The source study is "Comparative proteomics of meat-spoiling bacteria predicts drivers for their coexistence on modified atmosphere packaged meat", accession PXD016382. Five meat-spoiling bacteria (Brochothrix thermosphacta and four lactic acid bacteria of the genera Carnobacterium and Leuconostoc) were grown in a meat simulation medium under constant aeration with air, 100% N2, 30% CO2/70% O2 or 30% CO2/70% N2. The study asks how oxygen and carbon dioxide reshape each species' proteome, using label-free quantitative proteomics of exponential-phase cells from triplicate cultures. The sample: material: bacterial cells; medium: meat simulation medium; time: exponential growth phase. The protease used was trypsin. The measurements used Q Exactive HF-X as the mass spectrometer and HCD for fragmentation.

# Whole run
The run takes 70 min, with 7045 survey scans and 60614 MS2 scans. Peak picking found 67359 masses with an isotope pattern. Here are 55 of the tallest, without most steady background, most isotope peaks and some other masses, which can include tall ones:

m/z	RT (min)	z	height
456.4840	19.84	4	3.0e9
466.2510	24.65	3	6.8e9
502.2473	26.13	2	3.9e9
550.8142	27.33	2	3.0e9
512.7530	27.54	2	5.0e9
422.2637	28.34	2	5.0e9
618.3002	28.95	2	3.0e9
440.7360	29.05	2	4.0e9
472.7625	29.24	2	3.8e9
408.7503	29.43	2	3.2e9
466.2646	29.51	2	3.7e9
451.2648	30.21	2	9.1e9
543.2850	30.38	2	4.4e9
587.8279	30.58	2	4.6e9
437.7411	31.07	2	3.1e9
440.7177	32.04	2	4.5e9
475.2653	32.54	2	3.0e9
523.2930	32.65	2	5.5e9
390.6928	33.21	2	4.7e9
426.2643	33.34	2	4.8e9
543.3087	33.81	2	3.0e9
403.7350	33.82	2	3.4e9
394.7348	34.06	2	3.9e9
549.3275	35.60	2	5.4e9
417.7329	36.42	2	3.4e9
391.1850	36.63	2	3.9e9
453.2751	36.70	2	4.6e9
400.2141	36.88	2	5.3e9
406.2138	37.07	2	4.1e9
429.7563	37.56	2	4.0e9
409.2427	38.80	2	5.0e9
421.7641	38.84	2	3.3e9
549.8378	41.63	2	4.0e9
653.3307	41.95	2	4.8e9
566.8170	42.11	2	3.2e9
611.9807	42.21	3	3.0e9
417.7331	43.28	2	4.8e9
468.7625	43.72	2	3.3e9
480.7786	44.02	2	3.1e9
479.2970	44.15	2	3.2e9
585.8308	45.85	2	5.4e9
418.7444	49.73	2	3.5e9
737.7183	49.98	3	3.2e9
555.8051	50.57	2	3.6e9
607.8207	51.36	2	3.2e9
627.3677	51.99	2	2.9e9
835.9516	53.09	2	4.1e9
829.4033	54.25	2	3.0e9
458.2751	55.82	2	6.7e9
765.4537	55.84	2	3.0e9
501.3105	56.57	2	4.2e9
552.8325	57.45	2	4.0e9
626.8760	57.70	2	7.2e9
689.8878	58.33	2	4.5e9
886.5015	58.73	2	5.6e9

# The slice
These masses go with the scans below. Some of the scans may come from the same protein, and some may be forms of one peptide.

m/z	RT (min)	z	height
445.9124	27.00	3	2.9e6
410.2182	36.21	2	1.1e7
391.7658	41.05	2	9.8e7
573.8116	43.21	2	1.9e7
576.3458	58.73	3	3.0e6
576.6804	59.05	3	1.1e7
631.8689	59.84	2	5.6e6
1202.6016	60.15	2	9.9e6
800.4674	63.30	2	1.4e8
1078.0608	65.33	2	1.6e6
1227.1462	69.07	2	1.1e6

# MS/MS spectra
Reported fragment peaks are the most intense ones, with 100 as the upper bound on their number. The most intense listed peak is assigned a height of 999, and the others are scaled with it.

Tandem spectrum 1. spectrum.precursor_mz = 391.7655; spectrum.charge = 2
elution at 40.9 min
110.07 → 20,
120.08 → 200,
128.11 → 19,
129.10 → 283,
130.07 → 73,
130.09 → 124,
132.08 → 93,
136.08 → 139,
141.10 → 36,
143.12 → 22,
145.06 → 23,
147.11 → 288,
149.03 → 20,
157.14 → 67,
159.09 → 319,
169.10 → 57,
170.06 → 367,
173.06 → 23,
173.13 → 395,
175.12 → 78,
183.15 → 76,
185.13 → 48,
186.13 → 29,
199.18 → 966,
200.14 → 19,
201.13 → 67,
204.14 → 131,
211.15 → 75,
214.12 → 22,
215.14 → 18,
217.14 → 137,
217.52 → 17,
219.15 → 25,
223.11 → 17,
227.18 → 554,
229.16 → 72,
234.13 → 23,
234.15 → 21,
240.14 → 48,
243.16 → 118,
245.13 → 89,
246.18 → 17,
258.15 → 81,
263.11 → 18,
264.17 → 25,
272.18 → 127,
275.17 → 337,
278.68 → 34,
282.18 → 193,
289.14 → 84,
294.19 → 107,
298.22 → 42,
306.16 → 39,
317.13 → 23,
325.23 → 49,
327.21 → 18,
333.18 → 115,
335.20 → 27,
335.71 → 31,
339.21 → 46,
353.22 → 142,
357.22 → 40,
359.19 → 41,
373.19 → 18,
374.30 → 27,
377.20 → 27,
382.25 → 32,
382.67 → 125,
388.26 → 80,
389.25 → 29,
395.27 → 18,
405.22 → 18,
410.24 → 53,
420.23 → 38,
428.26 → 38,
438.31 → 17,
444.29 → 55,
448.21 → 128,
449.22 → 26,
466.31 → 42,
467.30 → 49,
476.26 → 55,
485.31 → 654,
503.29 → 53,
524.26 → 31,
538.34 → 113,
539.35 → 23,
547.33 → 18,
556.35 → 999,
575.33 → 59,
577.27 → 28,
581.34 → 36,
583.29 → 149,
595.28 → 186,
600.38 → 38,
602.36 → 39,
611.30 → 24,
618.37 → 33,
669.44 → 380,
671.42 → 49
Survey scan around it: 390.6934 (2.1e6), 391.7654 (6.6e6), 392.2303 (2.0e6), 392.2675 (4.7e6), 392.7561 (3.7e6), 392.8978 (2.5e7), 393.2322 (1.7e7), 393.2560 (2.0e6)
Suggested sequence: ILAPLAGK [98%]
Protein: PTS system, trehalose-specific IIB component / PTS system, trehalose-specific IIC component (C122C_1553, A0ABM9V784)
What each peak is: 129.10 (y1-H2O); 130.09 (y1-NH3); 141.10 (int AP-CO); 147.11 (y1); 157.14 (int LA-CO); 169.10 (int AP); 183.15 (int PL-CO); 185.13 (int LA); 186.13 (y2-H2O); 199.18 (a2); 204.14 (y2); 211.15 (int PL); 227.18 (b2); 243.16 (y5++); 258.15 (y3-NH3); 275.17 (y3); 278.68 (y6++); 282.18 (int LAP); 298.22 (b3); 339.21 (int PLAG); 353.22 (int APLA); 388.26 (y4); 395.27 (b4); 485.31 (y5); 556.35 (y6); 669.44 (y7)

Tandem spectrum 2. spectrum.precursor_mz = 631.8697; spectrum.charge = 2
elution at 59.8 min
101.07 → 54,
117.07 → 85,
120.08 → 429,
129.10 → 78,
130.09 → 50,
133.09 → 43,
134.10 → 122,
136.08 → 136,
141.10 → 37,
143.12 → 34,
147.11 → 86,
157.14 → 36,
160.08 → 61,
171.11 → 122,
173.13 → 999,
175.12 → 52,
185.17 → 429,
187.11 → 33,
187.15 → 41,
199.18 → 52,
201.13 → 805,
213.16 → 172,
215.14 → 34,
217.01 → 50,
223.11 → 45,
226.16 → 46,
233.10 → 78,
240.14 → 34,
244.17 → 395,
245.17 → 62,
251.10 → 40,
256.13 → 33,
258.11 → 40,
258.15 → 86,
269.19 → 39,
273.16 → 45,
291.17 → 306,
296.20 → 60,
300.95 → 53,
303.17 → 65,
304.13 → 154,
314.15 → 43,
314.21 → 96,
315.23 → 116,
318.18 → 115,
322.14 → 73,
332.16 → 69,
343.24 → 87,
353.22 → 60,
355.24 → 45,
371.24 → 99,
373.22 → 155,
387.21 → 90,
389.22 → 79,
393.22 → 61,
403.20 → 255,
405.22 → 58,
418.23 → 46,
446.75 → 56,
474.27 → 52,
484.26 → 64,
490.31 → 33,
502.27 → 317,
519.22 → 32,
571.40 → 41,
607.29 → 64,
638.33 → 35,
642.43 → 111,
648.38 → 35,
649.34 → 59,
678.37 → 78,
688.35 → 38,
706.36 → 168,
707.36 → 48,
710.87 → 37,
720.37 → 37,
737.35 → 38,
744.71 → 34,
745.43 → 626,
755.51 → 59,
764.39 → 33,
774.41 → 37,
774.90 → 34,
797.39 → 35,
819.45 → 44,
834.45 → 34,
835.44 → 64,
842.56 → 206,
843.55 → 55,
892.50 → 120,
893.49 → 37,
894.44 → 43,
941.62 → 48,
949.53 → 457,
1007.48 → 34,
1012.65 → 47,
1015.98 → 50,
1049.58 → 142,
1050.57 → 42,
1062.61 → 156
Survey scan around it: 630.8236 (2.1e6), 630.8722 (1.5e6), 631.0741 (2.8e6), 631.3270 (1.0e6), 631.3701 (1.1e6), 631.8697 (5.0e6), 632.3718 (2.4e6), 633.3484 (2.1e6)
Suggested sequence: SLIGFPSFAVPK [99%]
Protein: PTS system, trehalose-specific IIB component / PTS system, trehalose-specific IIC component (C122C_1553, A0ABM9V784)
What each peak is: 120.08 (F immonium); 129.10 (y1-H2O); 130.09 (y1-NH3); 143.12 (int IG-CO); 147.11 (y1); 171.11 (int IG); 173.13 (a2); 201.13 (b2); 226.16 (y2-H2O); 244.17 (y2); 296.20 (b3-H2O); 314.15 (int FPS-H2O); 314.21 (b3); 318.18 (int IGF); 332.16 (int FPS); 343.24 (y3); 353.22 (b4-H2O); 371.24 (b4); 373.22 (y7++); 403.20 (int PSFA); 405.22 (int SFAV); 446.75 (y8++); 648.38 (y6); 745.43 (y7); 892.50 (y8); 949.53 (y9); 1062.61 (y10)

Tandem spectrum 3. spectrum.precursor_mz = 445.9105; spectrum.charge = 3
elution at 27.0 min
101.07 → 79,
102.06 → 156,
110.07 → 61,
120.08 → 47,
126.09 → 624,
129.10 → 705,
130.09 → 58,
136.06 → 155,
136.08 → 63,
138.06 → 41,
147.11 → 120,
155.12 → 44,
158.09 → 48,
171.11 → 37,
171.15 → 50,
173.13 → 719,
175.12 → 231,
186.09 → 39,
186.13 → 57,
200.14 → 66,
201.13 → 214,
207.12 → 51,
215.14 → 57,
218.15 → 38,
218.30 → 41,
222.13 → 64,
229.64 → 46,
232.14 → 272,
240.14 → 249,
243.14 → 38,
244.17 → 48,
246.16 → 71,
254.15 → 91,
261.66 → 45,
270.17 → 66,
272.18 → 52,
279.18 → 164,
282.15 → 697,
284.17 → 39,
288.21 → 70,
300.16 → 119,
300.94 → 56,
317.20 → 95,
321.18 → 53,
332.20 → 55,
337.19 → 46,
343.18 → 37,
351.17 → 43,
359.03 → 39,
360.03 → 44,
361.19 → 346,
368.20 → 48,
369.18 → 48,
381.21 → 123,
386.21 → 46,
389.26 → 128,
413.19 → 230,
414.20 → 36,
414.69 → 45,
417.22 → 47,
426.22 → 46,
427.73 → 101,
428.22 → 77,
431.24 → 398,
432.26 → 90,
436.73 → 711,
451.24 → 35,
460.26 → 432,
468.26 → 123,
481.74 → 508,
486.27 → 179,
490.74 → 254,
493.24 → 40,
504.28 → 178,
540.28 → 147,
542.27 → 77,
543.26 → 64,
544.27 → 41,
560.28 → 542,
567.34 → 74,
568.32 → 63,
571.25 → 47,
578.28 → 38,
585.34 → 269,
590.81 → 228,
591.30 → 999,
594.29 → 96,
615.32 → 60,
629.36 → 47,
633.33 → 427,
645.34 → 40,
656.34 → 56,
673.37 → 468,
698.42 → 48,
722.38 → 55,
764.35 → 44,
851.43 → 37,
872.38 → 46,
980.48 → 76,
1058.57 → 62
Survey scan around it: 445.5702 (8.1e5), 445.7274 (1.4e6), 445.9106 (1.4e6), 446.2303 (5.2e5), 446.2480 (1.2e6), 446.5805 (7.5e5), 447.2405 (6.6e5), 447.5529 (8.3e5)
Suggested sequence: not identified

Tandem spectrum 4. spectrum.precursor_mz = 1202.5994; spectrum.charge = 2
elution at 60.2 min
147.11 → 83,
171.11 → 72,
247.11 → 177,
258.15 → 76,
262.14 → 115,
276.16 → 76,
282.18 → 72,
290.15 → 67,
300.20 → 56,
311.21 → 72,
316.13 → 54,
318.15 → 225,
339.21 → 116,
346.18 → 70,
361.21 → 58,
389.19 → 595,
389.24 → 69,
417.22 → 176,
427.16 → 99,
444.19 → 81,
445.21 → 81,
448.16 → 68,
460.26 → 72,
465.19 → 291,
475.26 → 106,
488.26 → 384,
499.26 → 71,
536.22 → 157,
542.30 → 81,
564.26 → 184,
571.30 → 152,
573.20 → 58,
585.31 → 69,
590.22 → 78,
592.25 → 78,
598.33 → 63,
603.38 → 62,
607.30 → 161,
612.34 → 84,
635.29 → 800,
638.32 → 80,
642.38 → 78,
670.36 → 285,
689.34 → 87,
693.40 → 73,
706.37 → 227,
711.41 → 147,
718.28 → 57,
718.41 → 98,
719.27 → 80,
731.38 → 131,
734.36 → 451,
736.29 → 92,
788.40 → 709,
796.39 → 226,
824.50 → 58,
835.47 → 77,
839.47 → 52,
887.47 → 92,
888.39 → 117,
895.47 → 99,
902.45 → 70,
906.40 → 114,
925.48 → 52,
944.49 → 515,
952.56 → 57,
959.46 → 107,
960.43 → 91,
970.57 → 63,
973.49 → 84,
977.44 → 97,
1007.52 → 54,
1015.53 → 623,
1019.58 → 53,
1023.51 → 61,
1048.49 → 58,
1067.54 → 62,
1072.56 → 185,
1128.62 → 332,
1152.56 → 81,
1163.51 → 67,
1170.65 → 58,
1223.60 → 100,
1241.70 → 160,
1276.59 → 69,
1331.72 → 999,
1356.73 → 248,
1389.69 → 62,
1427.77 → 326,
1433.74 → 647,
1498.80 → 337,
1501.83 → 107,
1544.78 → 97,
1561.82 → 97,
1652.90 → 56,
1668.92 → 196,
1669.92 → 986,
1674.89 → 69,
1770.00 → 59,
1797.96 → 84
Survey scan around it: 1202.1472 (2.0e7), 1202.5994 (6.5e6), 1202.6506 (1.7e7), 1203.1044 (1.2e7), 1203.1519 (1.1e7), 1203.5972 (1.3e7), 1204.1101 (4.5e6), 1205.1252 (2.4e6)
Suggested sequence: GSGNQYEGLAADIIAGVGGAQNVDK [90%]
Protein: PTS system, trehalose-specific IIB component / PTS system, trehalose-specific IIC component (C122C_1553, A0ABM9V784)
What each peak is: 147.11 (y1); 262.14 (y2); 316.13 (b4); 361.21 (y3); 427.16 (b5-NH3); 444.19 (b5); 475.26 (y4); 585.31 (y5-H2O); 590.22 (b6-NH3); 612.34 (y13-H2O++); 718.28 (b7-H2O); 719.27 (b7-NH3); 731.38 (y7); 788.40 (y8); 887.47 (y9); 888.39 (b9-H2O); 906.40 (b9); 944.49 (y10); 977.44 (b10); 1015.53 (y11); 1048.49 (b11); 1128.62 (y12); 1163.51 (b12); 1241.70 (y13); 1276.59 (b13); 1356.73 (y14); 1389.69 (b14); 1427.77 (y15); 1498.80 (y16); 1668.92 (y18); 1797.96 (y19)
Likely interfering peptide: VLSLGSTALQPLAEQVGTSFQEK (2+), giving 276.16 (y2); 300.20 (b3); 638.32 (y5); 796.39 (y7); 895.47 (y8); 970.57 (b10); 1152.56 (y10); 1223.60 (y11); 1433.74 (y13); 1674.89 (y15)

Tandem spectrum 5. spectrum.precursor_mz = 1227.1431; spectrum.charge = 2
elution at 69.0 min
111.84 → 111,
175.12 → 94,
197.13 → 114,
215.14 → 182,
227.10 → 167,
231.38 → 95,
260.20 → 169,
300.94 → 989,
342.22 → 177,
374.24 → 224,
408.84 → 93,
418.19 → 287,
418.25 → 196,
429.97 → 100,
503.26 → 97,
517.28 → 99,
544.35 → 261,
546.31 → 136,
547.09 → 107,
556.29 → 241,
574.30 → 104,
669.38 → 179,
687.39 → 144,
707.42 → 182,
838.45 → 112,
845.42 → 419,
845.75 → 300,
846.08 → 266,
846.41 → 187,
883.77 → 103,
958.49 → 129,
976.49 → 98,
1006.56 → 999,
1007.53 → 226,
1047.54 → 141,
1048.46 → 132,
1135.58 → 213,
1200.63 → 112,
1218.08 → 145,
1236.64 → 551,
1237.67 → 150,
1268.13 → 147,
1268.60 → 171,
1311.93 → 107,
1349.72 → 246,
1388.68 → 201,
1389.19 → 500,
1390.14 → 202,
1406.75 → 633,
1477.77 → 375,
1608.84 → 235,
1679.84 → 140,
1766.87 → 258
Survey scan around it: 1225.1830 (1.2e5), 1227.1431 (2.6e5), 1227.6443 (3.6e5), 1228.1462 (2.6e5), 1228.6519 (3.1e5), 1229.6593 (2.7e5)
Suggested sequence: GLAGAGFLSAMAGITEPAMYGINLK [99%]
Protein: PTS system, trehalose-specific IIB component / PTS system, trehalose-specific IIC component (C122C_1553, A0ABM9V784)
What each peak is: 215.14 (int IT); 227.10 (int EP); 260.20 (y2); 374.24 (y3); 544.35 (y5); 546.31 (a7); 556.29 (b7-H2O); 574.30 (b7); 669.38 (b8-H2O); 687.39 (b8); 707.42 (y6); 838.45 (y7); 958.49 (b11-H2O); 976.49 (b11); 1006.56 (y9); 1047.54 (b12); 1135.58 (y10); 1236.64 (y11); 1349.72 (y12); 1406.75 (y13); 1477.77 (y14); 1608.84 (y15); 1679.84 (y16); 1766.87 (y17)

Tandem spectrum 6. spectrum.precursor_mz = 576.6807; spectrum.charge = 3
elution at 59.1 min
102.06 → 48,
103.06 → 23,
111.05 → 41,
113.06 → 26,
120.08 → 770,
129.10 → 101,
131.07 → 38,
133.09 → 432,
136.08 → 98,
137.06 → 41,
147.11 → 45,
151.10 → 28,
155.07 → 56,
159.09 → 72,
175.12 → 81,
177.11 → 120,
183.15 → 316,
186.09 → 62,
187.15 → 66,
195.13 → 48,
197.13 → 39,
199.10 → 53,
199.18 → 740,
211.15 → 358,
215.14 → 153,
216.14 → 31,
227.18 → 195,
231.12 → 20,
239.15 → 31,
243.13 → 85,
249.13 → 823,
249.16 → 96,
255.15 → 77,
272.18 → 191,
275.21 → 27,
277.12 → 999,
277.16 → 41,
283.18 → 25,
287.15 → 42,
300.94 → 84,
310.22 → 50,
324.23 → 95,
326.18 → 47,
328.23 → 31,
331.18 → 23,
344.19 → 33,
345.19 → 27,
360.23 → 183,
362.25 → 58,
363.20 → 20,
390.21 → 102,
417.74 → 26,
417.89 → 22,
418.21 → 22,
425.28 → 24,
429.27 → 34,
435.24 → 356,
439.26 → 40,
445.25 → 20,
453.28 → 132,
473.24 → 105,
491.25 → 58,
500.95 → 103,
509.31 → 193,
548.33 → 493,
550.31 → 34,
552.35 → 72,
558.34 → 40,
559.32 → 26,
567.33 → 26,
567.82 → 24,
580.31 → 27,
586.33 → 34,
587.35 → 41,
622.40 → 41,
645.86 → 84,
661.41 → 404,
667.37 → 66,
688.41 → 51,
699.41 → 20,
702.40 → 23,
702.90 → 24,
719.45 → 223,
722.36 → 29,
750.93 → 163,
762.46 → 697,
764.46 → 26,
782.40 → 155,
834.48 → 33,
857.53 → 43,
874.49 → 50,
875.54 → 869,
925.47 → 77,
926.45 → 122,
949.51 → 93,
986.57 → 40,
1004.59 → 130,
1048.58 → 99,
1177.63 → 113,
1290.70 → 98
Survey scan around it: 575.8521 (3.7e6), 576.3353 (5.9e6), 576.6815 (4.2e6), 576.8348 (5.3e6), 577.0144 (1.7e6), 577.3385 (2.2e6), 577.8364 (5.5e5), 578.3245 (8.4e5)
Suggested sequence: LIPLIEVDDPIFSKK isolated at M+1 [99%]
Protein: PTS system, trehalose-specific IIB component / PTS system, trehalose-specific IIC component (C122C_1553, A0ABM9V784)
What each peak is: 102.06 (E immonium); 120.08 (F immonium); 129.10 (y1-H2O); 147.11 (y1); 199.18 (a2); 227.18 (b2); 275.21 (y2); 324.23 (b3); 326.18 (int DPI); 360.23 (y6++); 362.25 (y3); 363.20 (int FSK); 417.74 (y7++); 445.25 (int PIFS); 453.28 (int PLIE); 473.24 (int DPIF); 500.95 (y13+++); 509.31 (y4); 552.35 (int PLIEV); 580.31 (y10-H2O++); 622.40 (y5); 645.86 (y11++); 667.37 (int PLIEVD); 702.40 (y12++); 702.90 (y12++ M+1); 719.45 (y6); 750.93 (y13++); 834.48 (y7); 949.51 (y8); 1048.58 (y9); 1177.63 (y10); 1290.70 (y11)

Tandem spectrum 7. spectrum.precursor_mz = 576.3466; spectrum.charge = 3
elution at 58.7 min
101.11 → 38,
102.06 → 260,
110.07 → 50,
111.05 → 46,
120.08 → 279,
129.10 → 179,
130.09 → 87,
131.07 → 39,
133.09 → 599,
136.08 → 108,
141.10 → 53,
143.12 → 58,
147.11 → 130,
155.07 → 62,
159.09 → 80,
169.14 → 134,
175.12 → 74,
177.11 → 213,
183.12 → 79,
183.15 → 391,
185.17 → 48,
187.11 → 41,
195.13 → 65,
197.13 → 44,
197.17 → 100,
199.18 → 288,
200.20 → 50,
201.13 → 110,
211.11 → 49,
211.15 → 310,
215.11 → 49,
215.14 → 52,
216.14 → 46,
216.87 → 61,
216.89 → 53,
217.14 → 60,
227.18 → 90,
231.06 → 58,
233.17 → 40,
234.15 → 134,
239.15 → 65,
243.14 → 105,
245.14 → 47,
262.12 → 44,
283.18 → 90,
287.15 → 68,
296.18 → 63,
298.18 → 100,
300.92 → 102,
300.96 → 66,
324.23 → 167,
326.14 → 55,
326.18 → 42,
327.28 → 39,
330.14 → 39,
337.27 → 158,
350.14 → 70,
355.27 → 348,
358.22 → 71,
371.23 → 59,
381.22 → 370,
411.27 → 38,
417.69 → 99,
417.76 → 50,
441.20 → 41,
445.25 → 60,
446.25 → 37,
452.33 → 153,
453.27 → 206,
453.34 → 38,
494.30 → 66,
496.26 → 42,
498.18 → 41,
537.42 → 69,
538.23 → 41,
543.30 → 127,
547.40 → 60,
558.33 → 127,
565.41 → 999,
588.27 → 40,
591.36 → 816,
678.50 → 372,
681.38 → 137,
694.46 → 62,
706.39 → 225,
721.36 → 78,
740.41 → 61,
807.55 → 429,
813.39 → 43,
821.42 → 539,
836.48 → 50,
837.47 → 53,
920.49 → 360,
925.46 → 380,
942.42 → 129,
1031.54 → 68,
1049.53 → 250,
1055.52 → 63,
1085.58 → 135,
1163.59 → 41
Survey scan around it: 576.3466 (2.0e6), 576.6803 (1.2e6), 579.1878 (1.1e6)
Suggested sequence: KLIPLIEVDDPIFSK [99%]
Protein: PTS system, trehalose-specific IIB component / PTS system, trehalose-specific IIC component (C122C_1553, A0ABM9V784)
What each peak is: 101.11 (a1); 102.06 (E immonium); 120.08 (F immonium); 129.10 (y1-H2O); 130.09 (y1-NH3); 147.11 (y1); 169.14 (b3-H2O++); 183.15 (int IP-CO); 187.11 (int VD-CO); 199.18 (int LI-CO); 211.15 (int IP); 215.11 (int VD); 215.14 (int IE-CO); 216.14 (y2-H2O); 227.18 (int LI); 231.06 (int DD); 234.15 (y2); 243.14 (int IE); 296.18 (y5++); 324.23 (int LIP); 326.18 (int DPI); 327.28 (a3); 337.27 (b3-H2O); 355.27 (b3); 358.22 (int PIF); 381.22 (y3); 441.20 (int DDPI); 445.25 (int PIFS); 452.33 (b4); 453.27 (int PLIE); 494.30 (y4); 537.42 (a5); 547.40 (b5-H2O); 565.41 (b5); 591.36 (y5); 678.50 (b6); 706.39 (y6); 807.55 (b7); 821.42 (y7); 920.49 (y8); 1049.53 (y9)

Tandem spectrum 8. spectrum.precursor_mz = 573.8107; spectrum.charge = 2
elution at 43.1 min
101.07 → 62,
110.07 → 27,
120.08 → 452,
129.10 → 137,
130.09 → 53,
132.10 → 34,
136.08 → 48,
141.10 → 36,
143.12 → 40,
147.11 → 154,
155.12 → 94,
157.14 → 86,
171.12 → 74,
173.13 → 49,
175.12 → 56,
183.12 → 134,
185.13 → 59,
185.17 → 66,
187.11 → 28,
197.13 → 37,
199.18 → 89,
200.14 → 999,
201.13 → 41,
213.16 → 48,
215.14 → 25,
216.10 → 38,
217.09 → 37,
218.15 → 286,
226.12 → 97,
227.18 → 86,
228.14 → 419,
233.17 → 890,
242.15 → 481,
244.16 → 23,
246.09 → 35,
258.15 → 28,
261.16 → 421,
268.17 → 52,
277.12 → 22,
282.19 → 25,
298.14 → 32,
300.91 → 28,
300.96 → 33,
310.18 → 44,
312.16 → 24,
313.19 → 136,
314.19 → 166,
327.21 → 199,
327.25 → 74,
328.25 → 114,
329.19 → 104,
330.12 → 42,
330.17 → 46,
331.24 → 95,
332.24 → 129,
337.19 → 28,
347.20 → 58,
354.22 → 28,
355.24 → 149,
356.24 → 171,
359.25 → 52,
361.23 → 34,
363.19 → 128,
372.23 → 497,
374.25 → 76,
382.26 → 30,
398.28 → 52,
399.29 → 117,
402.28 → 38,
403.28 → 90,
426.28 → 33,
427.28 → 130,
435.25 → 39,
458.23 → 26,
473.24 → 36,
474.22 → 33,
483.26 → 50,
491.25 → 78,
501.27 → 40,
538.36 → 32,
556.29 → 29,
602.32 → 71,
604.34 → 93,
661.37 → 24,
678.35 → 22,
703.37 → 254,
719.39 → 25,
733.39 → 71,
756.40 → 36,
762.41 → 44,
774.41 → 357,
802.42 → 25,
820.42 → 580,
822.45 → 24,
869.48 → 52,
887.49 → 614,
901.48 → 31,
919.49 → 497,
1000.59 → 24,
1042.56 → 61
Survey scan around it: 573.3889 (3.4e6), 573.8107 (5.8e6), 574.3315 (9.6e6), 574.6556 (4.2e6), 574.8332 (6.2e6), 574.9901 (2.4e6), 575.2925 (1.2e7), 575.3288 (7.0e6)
Suggested sequence: NLVSELQSEK [50%]; NLVSEIQSEK [50%]
Mass alone cannot separate the I and L versions.
Protein: RepB-like protein (CKN69_13215, A0A7Z8CW98, Carnobacterium divergens)
What each peak is, taking the likeliest candidate: 101.07 (Q immonium); 129.10 (y1-H2O); 130.09 (y1-NH3); 147.11 (y1); 200.14 (a2); 228.14 (b2); 258.15 (y2-H2O); 310.18 (b3-NH3); 312.16 (int SEL-H2O); 327.21 (b3); 329.19 (int LQS); 330.17 (int SEL); 363.19 (y3); 474.22 (y4-NH3); 491.25 (y4); 604.34 (y5); 733.39 (y6); 820.42 (y7); 901.48 (y8-H2O); 919.49 (y8)

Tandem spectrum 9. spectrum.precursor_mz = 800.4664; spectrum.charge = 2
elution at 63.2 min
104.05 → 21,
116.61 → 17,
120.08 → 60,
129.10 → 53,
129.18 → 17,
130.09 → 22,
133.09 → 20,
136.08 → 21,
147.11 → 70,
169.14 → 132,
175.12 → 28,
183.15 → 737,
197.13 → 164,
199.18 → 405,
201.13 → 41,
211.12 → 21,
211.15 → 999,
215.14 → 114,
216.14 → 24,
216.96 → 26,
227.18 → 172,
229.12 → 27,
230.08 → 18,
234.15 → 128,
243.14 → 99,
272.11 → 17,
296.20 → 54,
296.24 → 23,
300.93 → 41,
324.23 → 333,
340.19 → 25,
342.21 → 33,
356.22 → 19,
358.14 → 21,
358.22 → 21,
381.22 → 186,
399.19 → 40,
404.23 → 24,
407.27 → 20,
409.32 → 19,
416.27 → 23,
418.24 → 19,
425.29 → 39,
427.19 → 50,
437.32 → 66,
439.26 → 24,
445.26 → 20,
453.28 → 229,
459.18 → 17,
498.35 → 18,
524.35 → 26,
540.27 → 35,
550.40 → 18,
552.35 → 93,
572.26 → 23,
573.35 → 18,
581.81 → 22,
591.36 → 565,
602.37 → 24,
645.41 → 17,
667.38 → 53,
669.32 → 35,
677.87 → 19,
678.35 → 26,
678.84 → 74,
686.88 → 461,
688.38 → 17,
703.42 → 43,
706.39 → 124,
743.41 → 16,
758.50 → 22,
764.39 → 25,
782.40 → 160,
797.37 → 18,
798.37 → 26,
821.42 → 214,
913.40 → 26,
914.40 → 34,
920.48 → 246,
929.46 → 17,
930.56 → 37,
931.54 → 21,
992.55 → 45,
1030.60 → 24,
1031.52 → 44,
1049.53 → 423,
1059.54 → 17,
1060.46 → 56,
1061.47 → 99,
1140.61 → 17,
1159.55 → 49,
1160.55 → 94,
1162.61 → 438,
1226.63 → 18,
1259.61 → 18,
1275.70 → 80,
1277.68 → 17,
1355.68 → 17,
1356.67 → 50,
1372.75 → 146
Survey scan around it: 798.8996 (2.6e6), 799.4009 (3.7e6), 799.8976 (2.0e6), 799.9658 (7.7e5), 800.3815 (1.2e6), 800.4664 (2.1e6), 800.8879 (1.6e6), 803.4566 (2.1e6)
Suggested sequence: LIPLIEVDDPIFSK isolated at M+1 [99%]
Protein: PTS system, trehalose-specific IIB component / PTS system, trehalose-specific IIC component (C122C_1553, A0ABM9V784)
What each peak is: 120.08 (F immonium); 129.10 (y1-H2O); 130.09 (y1-NH3); 147.11 (y1); 183.15 (int IP-CO); 199.18 (a2); 201.13 (int EV-CO); 211.15 (int IP); 215.14 (int IE-CO); 227.18 (b2); 229.12 (int EV); 234.15 (y2); 243.14 (int IE); 296.24 (a3); 324.23 (b3); 342.21 (int IEV); 356.22 (int LIE); 358.22 (int PIF); 381.22 (y3); 409.32 (a4); 427.19 (int VDDP); 437.32 (b4); 453.28 (int PLIE); 459.18 (int EVDD); 550.40 (b5); 552.35 (int PLIEV); 573.35 (y5-H2O); 581.81 (y10++); 591.36 (y5); 667.38 (int PLIEVD); 686.88 (y12++); 688.38 (y6-H2O); 706.39 (y6); 821.42 (y7); 920.48 (y8); 1031.52 (y9-H2O); 1049.53 (y9); 1162.61 (y10); 1275.70 (y11); 1372.75 (y12)

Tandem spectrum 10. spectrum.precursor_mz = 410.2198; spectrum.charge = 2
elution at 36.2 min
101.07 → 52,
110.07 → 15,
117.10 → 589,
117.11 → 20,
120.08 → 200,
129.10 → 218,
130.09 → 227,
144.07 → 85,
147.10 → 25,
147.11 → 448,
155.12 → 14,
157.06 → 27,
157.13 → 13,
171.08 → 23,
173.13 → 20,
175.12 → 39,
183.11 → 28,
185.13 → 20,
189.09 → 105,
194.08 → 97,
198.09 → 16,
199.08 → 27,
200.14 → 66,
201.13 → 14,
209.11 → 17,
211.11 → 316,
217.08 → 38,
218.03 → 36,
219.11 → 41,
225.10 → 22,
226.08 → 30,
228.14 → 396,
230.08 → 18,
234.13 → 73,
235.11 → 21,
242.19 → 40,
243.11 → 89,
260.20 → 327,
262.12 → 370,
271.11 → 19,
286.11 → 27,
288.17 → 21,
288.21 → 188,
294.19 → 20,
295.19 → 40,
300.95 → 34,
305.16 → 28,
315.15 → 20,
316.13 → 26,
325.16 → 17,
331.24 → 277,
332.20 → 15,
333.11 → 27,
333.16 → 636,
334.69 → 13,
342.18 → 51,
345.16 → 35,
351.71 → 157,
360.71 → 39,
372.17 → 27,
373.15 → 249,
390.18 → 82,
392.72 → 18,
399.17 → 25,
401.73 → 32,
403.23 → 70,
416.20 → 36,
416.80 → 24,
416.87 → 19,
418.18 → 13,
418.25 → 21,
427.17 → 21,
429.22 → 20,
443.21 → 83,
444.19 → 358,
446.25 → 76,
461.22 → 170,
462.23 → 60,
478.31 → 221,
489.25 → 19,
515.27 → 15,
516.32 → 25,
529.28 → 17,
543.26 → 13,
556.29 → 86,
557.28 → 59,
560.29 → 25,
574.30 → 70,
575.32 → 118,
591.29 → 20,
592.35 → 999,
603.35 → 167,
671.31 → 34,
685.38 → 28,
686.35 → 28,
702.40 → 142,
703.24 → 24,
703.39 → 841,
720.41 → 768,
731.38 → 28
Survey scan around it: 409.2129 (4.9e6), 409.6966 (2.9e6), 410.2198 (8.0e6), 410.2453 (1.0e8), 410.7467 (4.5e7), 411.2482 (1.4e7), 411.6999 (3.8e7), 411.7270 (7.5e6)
Suggested sequence: ESSIDLR [60%]
Protein: RepB-like protein (CKN69_13215, A0A7Z8CW98, Carnobacterium divergens), if the peptide is right
What each peak is: 175.12 (y1); 189.09 (a2); 199.08 (b2-H2O); 217.08 (b2); 286.11 (b3-H2O); 288.21 (y2); 403.23 (y3); 516.32 (y4); 603.35 (y5)
Likely interfering peptide: VQNFAIK (2+), giving 147.11 (y1); 228.14 (b2); 260.20 (y2); 331.24 (y3); 342.18 (b3); 478.31 (y4); 489.25 (b4); 560.29 (b5); 592.35 (y5); 720.41 (y6)

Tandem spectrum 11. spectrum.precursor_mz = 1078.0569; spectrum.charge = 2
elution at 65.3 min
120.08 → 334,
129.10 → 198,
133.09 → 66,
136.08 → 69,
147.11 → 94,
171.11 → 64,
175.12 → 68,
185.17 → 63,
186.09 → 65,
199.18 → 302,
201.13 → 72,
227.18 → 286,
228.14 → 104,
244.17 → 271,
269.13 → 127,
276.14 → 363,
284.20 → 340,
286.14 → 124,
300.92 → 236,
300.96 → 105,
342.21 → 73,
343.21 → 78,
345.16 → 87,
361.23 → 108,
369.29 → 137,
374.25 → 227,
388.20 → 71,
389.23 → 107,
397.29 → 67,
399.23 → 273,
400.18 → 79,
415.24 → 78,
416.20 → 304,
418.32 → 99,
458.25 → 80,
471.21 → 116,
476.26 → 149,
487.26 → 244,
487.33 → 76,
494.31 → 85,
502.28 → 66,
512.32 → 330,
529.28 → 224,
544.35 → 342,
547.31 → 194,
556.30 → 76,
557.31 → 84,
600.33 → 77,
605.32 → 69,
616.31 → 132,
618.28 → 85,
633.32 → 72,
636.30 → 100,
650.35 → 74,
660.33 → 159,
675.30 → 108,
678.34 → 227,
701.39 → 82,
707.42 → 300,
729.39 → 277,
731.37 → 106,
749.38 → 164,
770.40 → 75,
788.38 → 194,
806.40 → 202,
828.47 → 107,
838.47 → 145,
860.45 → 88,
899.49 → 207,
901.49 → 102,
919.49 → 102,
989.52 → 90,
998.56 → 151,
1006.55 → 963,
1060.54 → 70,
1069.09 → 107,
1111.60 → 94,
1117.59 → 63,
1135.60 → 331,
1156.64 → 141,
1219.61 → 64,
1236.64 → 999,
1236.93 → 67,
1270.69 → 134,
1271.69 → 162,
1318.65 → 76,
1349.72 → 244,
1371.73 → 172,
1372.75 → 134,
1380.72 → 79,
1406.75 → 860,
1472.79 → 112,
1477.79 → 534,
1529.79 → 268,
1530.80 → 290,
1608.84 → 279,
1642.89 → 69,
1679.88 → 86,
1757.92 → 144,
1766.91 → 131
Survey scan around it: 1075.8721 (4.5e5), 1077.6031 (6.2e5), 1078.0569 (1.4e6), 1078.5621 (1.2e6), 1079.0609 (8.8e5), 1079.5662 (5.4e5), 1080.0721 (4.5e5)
Relative to scan 5, the neutral mass is about 298.17 Da lighter. The peaks in common include that scan's y6, y7, y9, y10, y11, y13, y14 and y15. Shifted by that mass: scan 5's b12 to 749.38 (b8 here).
Suggested sequence: AGFLSAMAGITEPAMYGINLK [99%]
Protein: PTS system, trehalose-specific IIB component / PTS system, trehalose-specific IIC component (C122C_1553, A0ABM9V784)
What each peak is: 120.08 (F immonium); 129.10 (y1-H2O); 136.08 (Y immonium); 147.11 (y1); 171.11 (int GI); 201.13 (int LS); 228.14 (int IN); 276.14 (b3); 361.23 (a4); 374.25 (y3); 389.23 (b4); 458.25 (b5-H2O); 476.26 (b5); 487.33 (y4); 529.28 (b6-H2O); 544.35 (y5); 633.32 (int PAMYGI); 660.33 (b7-H2O); 678.34 (b7); 707.42 (y6); 731.37 (b8-H2O); 749.38 (b8); 788.38 (b9-H2O); 806.40 (b9); 838.47 (y7); 919.49 (b10); 989.52 (y9-NH3); 1006.55 (y9); 1117.59 (y10-H2O); 1135.60 (y10); 1236.64 (y11); 1406.75 (y13); 1477.79 (y14); 1608.84 (y15); 1679.88 (y16); 1766.91 (y17)

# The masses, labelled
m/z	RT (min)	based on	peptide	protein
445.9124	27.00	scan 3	no label	-
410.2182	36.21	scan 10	ESSIDLR (uncertain)	RepB-like protein (A0A7Z8CW98), if the peptide is right
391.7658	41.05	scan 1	ILAPLAGK	PTS system, trehalose-specific IIB component / PTS system, trehalose-specific IIC component (A0ABM9V784)
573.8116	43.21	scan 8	NLVSELQSEK (I or L uncertain)	RepB-like protein (A0A7Z8CW98)
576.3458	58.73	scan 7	KLIPLIEVDDPIFSK	PTS system, trehalose-specific IIB component / PTS system, trehalose-specific IIC component (A0ABM9V784)
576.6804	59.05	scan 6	LIPLIEVDDPIFSKK isolated at M+1	PTS system, trehalose-specific IIB component / PTS system, trehalose-specific IIC component (A0ABM9V784)
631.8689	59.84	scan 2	SLIGFPSFAVPK	PTS system, trehalose-specific IIB component / PTS system, trehalose-specific IIC component (A0ABM9V784)
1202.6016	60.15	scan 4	GSGNQYEGLAADIIAGVGGAQNVDK	PTS system, trehalose-specific IIB component / PTS system, trehalose-specific IIC component (A0ABM9V784)
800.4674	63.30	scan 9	LIPLIEVDDPIFSK isolated at M+1	PTS system, trehalose-specific IIB component / PTS system, trehalose-specific IIC component (A0ABM9V784)
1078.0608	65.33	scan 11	AGFLSAMAGITEPAMYGINLK	PTS system, trehalose-specific IIB component / PTS system, trehalose-specific IIC component (A0ABM9V784)
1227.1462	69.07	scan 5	GLAGAGFLSAMAGITEPAMYGINLK	PTS system, trehalose-specific IIB component / PTS system, trehalose-specific IIC component (A0ABM9V784)

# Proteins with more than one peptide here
- Scans 1, 2, 4, 5, 6, 7, 9 and 11: 8 peptides of PTS system, trehalose-specific IIB component / PTS system, trehalose-specific IIC component (C122C_1553, A0ABM9V784). These scans cover residues 6-28, 167-191, 560-584 and 616-627 of its 682 residues.